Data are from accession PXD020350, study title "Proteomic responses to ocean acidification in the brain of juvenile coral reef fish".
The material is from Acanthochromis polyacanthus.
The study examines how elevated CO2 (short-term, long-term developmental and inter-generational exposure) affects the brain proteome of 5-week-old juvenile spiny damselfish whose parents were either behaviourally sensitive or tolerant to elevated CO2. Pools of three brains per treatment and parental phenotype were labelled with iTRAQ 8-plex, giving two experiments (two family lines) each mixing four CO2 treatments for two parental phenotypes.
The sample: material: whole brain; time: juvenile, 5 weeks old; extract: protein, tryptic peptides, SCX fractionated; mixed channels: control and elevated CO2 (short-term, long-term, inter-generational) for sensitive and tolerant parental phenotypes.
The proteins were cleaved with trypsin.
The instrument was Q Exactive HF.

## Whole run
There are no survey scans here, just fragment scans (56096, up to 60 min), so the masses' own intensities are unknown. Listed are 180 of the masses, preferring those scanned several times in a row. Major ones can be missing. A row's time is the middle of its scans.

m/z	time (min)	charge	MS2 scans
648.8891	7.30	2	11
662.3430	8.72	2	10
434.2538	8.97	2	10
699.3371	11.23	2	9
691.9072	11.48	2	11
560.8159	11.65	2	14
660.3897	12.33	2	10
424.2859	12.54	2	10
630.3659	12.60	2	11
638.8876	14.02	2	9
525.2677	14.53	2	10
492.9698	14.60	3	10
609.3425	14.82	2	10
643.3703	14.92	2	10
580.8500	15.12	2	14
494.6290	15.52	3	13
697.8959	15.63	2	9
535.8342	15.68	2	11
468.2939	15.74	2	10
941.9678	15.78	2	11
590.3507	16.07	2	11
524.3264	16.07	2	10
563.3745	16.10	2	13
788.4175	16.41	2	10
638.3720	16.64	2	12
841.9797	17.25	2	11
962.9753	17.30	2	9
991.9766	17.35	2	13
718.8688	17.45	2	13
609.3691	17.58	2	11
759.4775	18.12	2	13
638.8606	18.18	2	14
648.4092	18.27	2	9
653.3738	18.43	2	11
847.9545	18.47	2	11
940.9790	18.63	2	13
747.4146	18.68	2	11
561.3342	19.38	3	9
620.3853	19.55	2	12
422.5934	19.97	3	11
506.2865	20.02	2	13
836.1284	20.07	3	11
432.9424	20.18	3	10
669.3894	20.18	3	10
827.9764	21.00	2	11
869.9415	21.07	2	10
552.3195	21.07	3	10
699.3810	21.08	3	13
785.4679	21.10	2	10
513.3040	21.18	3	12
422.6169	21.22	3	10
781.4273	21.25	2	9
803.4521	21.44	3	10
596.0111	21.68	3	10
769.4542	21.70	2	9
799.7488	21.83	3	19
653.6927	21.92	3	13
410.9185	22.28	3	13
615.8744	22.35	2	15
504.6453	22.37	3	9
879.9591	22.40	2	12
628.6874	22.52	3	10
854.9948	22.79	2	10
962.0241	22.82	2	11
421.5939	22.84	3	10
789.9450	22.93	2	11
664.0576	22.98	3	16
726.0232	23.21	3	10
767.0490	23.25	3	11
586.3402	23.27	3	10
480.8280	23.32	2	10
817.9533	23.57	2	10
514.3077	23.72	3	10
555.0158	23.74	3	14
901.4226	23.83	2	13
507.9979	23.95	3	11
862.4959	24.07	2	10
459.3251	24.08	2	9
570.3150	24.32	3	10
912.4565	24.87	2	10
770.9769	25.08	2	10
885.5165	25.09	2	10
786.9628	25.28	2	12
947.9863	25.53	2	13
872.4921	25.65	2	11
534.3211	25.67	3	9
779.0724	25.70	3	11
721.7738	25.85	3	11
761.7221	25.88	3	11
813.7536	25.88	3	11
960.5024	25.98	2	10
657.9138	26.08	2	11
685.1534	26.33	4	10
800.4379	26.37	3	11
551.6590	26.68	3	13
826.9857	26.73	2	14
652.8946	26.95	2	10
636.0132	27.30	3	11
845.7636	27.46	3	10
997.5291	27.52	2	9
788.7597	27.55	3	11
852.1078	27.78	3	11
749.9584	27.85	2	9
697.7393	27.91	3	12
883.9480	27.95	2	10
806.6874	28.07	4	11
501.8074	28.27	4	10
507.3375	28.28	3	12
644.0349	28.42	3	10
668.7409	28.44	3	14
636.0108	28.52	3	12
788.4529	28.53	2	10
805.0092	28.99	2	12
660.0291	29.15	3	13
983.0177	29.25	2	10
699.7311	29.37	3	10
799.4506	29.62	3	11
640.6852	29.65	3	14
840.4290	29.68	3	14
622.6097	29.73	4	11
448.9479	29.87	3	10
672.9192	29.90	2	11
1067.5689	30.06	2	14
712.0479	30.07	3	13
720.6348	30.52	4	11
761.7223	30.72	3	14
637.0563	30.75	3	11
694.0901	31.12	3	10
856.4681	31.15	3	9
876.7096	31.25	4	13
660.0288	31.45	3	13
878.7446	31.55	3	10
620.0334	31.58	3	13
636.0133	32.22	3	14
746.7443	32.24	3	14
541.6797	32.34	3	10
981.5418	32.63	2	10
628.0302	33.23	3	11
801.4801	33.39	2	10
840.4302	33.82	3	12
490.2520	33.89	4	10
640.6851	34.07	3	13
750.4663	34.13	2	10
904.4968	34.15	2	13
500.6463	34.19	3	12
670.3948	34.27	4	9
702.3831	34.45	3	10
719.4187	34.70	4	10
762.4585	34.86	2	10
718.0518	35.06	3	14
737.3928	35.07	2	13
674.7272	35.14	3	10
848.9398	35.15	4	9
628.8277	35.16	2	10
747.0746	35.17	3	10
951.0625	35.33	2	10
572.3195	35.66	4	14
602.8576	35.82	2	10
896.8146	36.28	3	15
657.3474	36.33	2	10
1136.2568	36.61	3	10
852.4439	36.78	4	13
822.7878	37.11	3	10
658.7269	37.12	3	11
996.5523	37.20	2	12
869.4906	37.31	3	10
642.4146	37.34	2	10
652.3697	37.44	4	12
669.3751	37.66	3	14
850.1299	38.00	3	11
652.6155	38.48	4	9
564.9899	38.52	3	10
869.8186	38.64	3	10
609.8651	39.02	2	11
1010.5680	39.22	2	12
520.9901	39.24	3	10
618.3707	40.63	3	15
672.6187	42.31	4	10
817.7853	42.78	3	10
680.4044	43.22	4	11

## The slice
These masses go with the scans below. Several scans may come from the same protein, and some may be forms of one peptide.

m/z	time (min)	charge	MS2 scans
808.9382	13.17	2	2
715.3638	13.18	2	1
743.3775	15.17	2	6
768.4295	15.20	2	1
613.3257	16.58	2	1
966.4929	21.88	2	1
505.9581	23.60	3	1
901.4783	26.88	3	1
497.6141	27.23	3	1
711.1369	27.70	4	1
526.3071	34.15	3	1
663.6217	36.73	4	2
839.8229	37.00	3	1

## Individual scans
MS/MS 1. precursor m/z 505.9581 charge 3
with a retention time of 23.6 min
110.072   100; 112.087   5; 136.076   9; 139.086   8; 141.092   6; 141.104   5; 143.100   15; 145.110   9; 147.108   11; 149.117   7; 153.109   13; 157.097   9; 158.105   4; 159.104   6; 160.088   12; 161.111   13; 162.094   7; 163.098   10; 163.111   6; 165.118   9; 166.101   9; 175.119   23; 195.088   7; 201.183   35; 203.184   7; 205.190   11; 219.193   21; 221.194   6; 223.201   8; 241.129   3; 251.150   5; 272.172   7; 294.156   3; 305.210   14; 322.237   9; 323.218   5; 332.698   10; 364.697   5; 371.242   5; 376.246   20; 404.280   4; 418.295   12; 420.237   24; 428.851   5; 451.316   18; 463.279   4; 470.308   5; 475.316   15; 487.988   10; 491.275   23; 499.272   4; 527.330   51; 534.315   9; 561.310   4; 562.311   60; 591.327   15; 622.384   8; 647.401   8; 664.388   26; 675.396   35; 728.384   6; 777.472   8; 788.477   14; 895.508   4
Sequence: (itraq8)-DAALLHGVLM(ox)R
Conf.: 0.99
Next best: nothing close
Peaks accounted for: H immonium (110.072) | R-17 immonium (112.087) | y1 (175.119) | HGV internal (294.156) | whole tag (305.210) | y6-64(2+) (332.698) | y6(2+) (364.697) | y3-64 (371.242) | b1 (420.237) | b6(2+) (463.279) | y4-64 (470.308) | b2 (491.275) | y5-64 (527.330) | y4 (534.315) | b3 (562.311) | y5 (591.327) | a4 (647.401) | y6-64 (664.388) | b4 (675.396) | y6 (728.384) | y7-64 (777.472) | b5 (788.477)

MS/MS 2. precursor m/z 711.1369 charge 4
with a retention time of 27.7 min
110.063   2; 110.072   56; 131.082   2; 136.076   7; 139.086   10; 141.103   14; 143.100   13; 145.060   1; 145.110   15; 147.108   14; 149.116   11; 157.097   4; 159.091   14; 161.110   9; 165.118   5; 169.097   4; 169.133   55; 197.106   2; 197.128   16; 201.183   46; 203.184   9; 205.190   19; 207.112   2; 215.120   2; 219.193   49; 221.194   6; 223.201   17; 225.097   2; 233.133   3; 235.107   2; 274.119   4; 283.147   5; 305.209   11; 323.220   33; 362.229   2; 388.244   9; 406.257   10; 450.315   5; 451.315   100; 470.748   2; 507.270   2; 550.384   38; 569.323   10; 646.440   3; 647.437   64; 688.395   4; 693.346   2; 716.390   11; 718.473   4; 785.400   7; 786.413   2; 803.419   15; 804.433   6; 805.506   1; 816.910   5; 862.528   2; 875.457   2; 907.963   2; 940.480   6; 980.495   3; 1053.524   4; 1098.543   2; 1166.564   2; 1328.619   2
Sequence: none found

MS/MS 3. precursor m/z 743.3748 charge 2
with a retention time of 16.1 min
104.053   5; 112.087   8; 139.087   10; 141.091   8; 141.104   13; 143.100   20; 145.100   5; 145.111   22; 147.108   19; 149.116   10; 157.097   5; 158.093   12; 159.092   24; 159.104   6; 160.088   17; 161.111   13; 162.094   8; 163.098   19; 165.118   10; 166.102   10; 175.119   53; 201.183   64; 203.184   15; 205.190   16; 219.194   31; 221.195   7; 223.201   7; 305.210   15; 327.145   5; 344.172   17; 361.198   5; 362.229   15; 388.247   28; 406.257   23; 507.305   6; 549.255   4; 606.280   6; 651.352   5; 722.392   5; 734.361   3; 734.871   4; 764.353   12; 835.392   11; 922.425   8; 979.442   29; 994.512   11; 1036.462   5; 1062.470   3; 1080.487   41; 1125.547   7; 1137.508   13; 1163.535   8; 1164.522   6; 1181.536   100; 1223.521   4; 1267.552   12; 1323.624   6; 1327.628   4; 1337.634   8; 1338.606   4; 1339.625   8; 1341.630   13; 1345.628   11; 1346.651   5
Sequence: (itraq8)-TTGSAGTGGMWR
Conf.: 0.99
Next best: nothing close
Peaks accounted for: M immonium (104.053) | R-17 immonium (112.087) | y1-17 (158.093) | W immonium (159.092) | y1 (175.119) | whole tag (305.210) | y2-17 (344.172) | y2 (361.198) | b1 (406.257) | b2 (507.305) | y4 (549.255) | y5 (606.280) | b4 (651.352) | b5 (722.392) | prec-18(2+) (734.361) | prec-17(2+) (734.871) | y7 (764.353) | y8 (835.392) | y9 (922.425) | y10 (979.442) | b9 (994.512) | y11-18 (1062.470) | y11 (1080.487) | b10 (1125.547)

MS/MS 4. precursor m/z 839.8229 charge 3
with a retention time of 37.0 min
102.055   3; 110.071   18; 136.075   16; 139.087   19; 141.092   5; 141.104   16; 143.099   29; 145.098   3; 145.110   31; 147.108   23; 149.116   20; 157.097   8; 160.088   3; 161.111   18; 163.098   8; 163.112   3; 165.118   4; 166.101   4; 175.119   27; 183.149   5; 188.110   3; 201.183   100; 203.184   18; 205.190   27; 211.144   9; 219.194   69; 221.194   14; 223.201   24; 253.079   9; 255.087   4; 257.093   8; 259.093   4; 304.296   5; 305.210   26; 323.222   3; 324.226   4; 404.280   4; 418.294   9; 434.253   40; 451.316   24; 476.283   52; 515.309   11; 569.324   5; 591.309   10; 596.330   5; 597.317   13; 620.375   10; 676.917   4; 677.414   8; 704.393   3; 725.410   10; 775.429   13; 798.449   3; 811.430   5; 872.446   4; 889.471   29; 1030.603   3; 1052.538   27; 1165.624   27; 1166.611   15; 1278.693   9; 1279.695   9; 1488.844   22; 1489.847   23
Sequence: (itraq8)-EYK(itraq8)PLILYNAIDSLTR
Conf.: 0.99
Next best: nothing close
Peaks accounted for: E immonium (102.055) | Y immonium (136.075) | y1 (175.119) | whole tag (305.210) | PLI internal (324.226) | b1 (434.253) | y4 (476.283) | b3(2+) (515.309) | a2 (569.324) | y5 (591.309) | b2 (597.317) | b5(2+) (620.375) | b6(2+) (676.917) | y6 (704.393) | y7 (775.429) | y8-17 (872.446) | y8 (889.471) | y9 (1052.538) | y10 (1165.624) | y11 (1278.693) | y11+i (1279.695) | y13 (1488.844) | y13+i (1489.847)

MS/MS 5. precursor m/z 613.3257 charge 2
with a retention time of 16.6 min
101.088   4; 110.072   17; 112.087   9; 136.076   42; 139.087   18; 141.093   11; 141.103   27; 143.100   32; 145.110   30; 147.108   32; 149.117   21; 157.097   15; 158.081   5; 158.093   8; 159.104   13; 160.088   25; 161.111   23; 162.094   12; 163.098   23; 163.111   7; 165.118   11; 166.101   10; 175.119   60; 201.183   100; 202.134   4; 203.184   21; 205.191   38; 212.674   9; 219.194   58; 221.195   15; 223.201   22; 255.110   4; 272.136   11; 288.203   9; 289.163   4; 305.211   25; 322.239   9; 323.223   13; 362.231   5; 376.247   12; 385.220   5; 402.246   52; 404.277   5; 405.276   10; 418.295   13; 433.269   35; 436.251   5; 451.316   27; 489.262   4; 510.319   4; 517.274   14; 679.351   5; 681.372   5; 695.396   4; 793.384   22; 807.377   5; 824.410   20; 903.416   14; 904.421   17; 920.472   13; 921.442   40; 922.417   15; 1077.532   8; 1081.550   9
Sequence: (itraq8)-QFEDLNR
Conf.: 0.99
Next best: nothing close
Peaks accounted for: R-17 immonium (112.087) | y1-17 (158.093) | y1 (175.119) | y2-17 (272.136) | y2 (289.163) | whole tag (305.211) | y3-17 (385.220) | y3 (402.246) | a1 (405.276) | b1 (433.269) | y4 (517.274) | y6 (793.384) | b4-17 (807.377) | b4 (824.410) | b5-17 (920.472)

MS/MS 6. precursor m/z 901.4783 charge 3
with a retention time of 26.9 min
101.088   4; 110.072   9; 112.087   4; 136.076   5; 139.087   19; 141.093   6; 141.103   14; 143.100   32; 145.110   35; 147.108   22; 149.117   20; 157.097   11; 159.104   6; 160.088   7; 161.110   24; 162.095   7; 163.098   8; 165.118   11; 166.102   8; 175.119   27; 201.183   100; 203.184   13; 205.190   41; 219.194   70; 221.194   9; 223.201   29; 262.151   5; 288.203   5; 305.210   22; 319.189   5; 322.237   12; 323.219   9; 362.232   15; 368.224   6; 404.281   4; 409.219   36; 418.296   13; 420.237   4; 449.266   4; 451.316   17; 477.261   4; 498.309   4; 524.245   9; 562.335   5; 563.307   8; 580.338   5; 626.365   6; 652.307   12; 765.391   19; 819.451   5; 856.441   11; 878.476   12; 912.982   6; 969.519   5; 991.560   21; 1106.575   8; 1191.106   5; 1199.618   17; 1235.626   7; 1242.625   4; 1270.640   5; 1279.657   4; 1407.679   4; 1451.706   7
Sequence: (itraq8)-GSNK(itraq8)QQSEEDLLLQDFSR
Conf.: 0.99
Next best: nothing close
Peaks accounted for: R-17 immonium (112.087) | y1 (175.119) | y2 (262.151) | b1 (362.232) | y3 (409.219) | b2 (449.266) | b4(2+) (498.309) | y4 (524.245) | b5(2+) (562.335) | b3 (563.307) | b6(2+) (626.365) | y5 (652.307) | y6 (765.391) | b10(2+) (856.441) | y7 (878.476) | b11(2+) (912.982) | b12(2+) (969.519) | y8 (991.560) | y9 (1106.575) | y10 (1235.626) | y12 (1451.706)

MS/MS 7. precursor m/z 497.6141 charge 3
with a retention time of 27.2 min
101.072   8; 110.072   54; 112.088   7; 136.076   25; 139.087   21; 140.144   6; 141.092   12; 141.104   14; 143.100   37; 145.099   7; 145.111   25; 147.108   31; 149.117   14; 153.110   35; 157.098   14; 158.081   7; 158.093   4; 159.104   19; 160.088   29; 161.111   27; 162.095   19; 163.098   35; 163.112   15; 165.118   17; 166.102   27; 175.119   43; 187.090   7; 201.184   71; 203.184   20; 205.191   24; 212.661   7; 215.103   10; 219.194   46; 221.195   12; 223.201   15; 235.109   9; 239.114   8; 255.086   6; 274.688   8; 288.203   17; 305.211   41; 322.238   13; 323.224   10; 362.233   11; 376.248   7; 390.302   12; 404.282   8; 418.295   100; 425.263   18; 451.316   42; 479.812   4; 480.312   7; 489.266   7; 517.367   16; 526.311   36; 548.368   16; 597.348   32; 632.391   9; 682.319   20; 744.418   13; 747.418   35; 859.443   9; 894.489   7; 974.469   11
Sequence: (itraq8)-LVDDFATHLR
Conf.: 0.99
Next best: nothing close
Peaks accounted for: H immonium (110.072) | R-17 immonium (112.088) | y1-17 (158.093) | y1 (175.119) | y2 (288.203) | whole tag (305.211) | a1 (390.302) | b1 (418.295) | y3 (425.263) | b2 (517.367) | y4 (526.311) | y5 (597.348) | b3 (632.391) | y6 (744.418) | b4 (747.418) | y7 (859.443) | b5 (894.489) | y8 (974.469)

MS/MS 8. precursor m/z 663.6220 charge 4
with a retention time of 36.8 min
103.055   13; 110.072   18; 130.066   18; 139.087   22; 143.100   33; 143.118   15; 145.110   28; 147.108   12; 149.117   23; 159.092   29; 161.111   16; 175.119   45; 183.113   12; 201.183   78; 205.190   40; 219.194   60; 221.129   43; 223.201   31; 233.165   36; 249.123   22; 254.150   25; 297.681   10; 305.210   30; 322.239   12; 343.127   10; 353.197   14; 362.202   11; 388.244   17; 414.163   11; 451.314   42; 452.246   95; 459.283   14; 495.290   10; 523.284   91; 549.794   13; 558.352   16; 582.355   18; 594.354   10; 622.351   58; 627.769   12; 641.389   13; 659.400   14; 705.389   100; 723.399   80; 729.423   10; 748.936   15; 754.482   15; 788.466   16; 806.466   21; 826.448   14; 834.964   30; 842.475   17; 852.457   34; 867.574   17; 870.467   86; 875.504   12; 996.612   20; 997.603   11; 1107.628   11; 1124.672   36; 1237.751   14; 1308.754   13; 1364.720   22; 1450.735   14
Sequence: none found

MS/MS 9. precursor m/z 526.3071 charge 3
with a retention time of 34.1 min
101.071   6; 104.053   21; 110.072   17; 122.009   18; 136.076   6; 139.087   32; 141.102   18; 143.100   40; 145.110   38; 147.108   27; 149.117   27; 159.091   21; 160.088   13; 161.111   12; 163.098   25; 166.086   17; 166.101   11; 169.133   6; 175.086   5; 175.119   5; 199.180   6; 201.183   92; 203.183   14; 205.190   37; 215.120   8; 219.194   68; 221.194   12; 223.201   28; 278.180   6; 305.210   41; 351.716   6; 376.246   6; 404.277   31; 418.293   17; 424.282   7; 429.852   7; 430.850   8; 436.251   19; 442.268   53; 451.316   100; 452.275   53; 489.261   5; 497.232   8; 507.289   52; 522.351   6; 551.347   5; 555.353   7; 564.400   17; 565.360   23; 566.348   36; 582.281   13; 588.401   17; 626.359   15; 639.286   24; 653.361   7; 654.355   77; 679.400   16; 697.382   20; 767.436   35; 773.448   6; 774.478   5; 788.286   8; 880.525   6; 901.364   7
Sequence: (itraq8)-MAFILMDK(itraq8)
Conf.: 0.99
Next best: nothing close
Peaks accounted for: M immonium (104.053) | whole tag (305.210) | b1 (436.251) | y1 (451.316) | b2 (507.289) | y2 (566.348) | a3 (626.359) | b3 (654.355) | y3 (697.382) | b4 (767.436) | b5 (880.525)

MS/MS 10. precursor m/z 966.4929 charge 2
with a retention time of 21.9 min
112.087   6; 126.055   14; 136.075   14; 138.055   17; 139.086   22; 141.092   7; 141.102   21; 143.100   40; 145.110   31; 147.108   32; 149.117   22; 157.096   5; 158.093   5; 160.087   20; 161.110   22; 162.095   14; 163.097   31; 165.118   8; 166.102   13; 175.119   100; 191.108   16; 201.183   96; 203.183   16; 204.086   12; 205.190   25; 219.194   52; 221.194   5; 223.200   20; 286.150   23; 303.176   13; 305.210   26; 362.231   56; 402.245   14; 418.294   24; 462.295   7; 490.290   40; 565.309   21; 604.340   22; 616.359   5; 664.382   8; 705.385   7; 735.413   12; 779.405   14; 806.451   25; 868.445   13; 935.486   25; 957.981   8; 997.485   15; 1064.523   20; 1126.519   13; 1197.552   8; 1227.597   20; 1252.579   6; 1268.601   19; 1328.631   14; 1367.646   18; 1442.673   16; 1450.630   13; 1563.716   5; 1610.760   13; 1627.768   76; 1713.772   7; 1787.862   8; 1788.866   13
Sequence: (itraq8)-GQNTYEEAAVYVQR
Conf.: 0.99
Next best: nothing close
Peaks accounted for: R-17 immonium (112.087) | Y immonium (136.075) | y1-17 (158.093) | y1 (175.119) | y2-17 (286.150) | y2 (303.176) | whole tag (305.210) | b1 (362.231) | y3 (402.245) | a2 (462.295) | b2 (490.290) | y4 (565.309) | b3 (604.340) | y5 (664.382) | b4 (705.385) | y6 (735.413) | y7 (806.451) | b5 (868.445) | y8 (935.486) | prec-17(2+) (957.981) | b6 (997.485) | y9 (1064.523) | b7 (1126.519) | b8 (1197.552) | y10 (1227.597) | b9 (1268.601) | y11 (1328.631) | y12 (1442.673)

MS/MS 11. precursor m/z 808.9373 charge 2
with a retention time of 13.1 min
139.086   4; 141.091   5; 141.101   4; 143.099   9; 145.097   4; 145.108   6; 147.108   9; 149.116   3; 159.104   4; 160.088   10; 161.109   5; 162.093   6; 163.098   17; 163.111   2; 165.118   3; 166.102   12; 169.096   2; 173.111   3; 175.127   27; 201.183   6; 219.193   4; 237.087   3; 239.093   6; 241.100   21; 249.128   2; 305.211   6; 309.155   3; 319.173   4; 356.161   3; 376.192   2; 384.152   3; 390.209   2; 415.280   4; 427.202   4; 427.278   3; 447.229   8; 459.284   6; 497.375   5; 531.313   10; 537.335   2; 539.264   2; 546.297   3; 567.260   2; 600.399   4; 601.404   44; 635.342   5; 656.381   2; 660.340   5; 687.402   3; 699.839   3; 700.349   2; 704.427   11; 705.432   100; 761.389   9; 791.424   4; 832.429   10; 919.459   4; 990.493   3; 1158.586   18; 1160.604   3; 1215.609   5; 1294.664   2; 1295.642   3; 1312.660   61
Sequence: (itraq8)-PGPAASATNVGASGR
Conf.: 0.90
Next best: nothing close
Peaks accounted for: whole tag (305.211) | y3 (319.173) | y4 (390.209) | y5 (447.229) | b2 (459.284) | y6 (546.297) | y7 (660.340) | y8 (761.389) | y9 (832.429) | y10 (919.459) | y11 (990.493) | y13 (1158.586) | y14 (1215.609)

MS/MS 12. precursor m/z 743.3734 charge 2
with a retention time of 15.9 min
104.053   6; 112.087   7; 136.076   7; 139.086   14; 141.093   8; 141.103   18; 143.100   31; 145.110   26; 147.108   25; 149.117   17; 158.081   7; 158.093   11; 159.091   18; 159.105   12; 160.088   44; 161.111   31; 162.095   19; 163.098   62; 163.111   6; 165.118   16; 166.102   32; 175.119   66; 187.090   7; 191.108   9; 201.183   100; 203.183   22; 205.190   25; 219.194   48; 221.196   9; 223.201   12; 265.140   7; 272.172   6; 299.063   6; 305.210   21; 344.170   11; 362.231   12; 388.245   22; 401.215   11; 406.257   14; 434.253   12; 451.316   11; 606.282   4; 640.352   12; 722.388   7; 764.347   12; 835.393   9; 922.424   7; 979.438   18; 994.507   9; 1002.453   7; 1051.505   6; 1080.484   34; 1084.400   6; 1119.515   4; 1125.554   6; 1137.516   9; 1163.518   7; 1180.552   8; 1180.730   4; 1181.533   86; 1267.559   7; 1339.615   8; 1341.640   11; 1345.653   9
Same precursor as scan 3 and at about the same time. Shared peaks include that scan's b10, y1, y5, y7, y8, y9, y10 and y11.
Sequence: (itraq8)-TTGSAGTGGMWR
Conf.: 0.99
Next best: nothing close
Peaks accounted for: M immonium (104.053) | R-17 immonium (112.087) | y1-17 (158.093) | W immonium (159.091) | y1 (175.119) | whole tag (305.210) | y2-17 (344.170) | b1 (406.257) | y5 (606.282) | b5 (722.388) | y7 (764.347) | y8 (835.393) | y9 (922.424) | y10 (979.438) | b9 (994.507) | y11 (1080.484) | b10 (1125.554)

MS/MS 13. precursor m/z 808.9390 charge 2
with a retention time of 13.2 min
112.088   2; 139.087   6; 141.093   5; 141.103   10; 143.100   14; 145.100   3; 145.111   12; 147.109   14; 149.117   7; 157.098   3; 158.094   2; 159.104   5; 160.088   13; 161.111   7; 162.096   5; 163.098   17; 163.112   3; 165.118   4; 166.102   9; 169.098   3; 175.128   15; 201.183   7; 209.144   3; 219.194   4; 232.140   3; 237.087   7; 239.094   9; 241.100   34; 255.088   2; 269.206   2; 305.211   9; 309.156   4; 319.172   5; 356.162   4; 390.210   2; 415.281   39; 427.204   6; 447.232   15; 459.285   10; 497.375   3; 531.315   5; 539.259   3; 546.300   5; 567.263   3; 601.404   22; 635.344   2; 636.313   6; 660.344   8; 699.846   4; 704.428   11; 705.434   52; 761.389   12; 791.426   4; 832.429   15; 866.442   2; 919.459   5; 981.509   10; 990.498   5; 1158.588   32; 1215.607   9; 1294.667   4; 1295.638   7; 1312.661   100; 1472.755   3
The same precursor as scan 11 and at about the same time. Recurring here: scan 11's y6, y7, y8, y9, y10, y11, y13 and y14.
Sequence: (itraq8)-PGPAASATNVGASGR
Conf.: 0.99
Next best: nothing close
Peaks accounted for: R-17 immonium (112.088) | y1-17 (158.094) | y2 (232.140) | whole tag (305.211) | y3 (319.172) | y4 (390.210) | y5 (447.232) | b2 (459.285) | y6 (546.300) | y7 (660.344) | y8 (761.389) | y9 (832.429) | y10 (919.459) | y11 (990.498) | y13 (1158.588) | y14 (1215.607)

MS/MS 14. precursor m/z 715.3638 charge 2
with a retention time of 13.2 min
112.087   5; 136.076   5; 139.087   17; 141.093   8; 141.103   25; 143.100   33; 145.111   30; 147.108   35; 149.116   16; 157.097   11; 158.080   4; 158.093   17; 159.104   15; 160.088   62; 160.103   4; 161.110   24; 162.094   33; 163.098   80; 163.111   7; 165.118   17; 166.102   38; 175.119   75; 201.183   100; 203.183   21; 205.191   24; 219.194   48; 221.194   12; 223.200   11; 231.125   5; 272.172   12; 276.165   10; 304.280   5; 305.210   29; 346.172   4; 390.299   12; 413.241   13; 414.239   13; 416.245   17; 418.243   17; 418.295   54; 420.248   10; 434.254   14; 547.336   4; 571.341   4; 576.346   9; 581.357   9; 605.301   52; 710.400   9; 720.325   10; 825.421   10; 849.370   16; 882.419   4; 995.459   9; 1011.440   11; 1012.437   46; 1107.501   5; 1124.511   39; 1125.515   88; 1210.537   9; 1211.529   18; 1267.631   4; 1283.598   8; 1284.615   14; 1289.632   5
Sequence: (itraq8)-LYEDNQTSR
Conf.: 0.99
Next best: nothing close
Peaks accounted for: R-17 immonium (112.087) | Y immonium (136.076) | y1-17 (158.093) | y1 (175.119) | whole tag (305.210) | y3-17 (346.172) | a1 (390.299) | b1 (418.295) | b2 (581.357) | y5 (605.301) | b3 (710.400) | y6 (720.325) | b4 (825.421) | y7 (849.370) | y8 (1012.437)

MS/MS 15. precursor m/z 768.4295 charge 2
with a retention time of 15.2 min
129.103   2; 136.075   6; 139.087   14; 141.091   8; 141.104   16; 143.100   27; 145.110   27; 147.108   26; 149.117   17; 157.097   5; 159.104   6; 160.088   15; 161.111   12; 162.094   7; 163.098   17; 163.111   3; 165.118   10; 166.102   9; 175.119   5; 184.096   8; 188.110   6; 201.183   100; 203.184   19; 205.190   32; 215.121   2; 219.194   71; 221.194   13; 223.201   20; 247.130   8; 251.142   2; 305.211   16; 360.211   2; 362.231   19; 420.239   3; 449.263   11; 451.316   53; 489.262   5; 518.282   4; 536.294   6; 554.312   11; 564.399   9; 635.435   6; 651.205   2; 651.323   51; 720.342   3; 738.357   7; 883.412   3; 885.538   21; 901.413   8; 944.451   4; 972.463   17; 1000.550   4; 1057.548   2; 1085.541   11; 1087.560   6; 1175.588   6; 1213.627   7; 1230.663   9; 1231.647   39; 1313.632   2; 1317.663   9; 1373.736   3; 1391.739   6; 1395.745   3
Sequence: (itraq8)-SGSDSFTVK(itraq8)
Conf.: 0.95
Next best: nothing close
Peaks accounted for: whole tag (305.211) | b2 (449.263) | y1 (451.316) | b3-18 (518.282) | b3 (536.294) | b4 (651.323) | b5-18 (720.342) | b5 (738.357) | y5 (885.538) | y6 (1000.550) | a8 (1057.548) | b8 (1085.541)

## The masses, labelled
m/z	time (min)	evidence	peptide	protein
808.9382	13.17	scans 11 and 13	(itraq8)-PGPAASATNVGASGR	Protein transport protein Sec61 subunit beta (A0A3Q1ET07)
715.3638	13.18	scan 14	(itraq8)-LYEDNQTSR	G protein subunit alpha z (A0A3Q1EY71)
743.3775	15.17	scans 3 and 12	(itraq8)-TTGSAGTGGMWR	Protein transport protein Sec61 subunit beta (A0A3Q1ET07)
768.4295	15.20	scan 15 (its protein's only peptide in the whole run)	(itraq8)-SGSDSFTVK(itraq8)	Tyrosine-protein kinase (A0A3Q1G7R6) (rests on one peptide)
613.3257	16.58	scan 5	(itraq8)-QFEDLNR	G protein subunit alpha z (A0A3Q1EY71)
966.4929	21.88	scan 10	(itraq8)-GQNTYEEAAVYVQR	G protein subunit alpha z (A0A3Q1EY71)
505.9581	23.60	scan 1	(itraq8)-DAALLHGVLM(ox)R	Glutathione synthetase (A0A3Q1EHH7)
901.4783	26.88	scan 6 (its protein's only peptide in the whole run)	(itraq8)-GSNK(itraq8)QQSEEDLLLQDFSR	Translocon-associated protein subunit gamma (A0A3Q1GRK6) (rests on one peptide)
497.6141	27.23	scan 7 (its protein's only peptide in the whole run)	(itraq8)-LVDDFATHLR	Sorting nexin 13 (A0A3Q1EVV5) (rests on one peptide)
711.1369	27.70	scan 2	no label	-
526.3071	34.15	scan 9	(itraq8)-MAFILMDK(itraq8)	Glutathione synthetase (A0A3Q1EHH7)
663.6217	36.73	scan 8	no label	-
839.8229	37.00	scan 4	(itraq8)-EYK(itraq8)PLILYNAIDSLTR	G protein subunit alpha z (A0A3Q1EY71)

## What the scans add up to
- Scans 1 and 9: 2 peptides of Glutathione synthetase (A0A3Q1EHH7). These scans cover residues 25-35 and 395-402 of its 476 residues.
- Scans 3, 11, 12 and 13: 2 peptides of Protein transport protein Sec61 subunit beta (A0A3Q1ET07). These scans cover residues 2-16 and 47-58 of its 97 residues.
- Scans 4, 5, 10 and 14: 4 peptides of G protein subunit alpha z (A0A3Q1EY71). These scans cover residues 68-83, 235-243 and 293-313 of its 355 residues.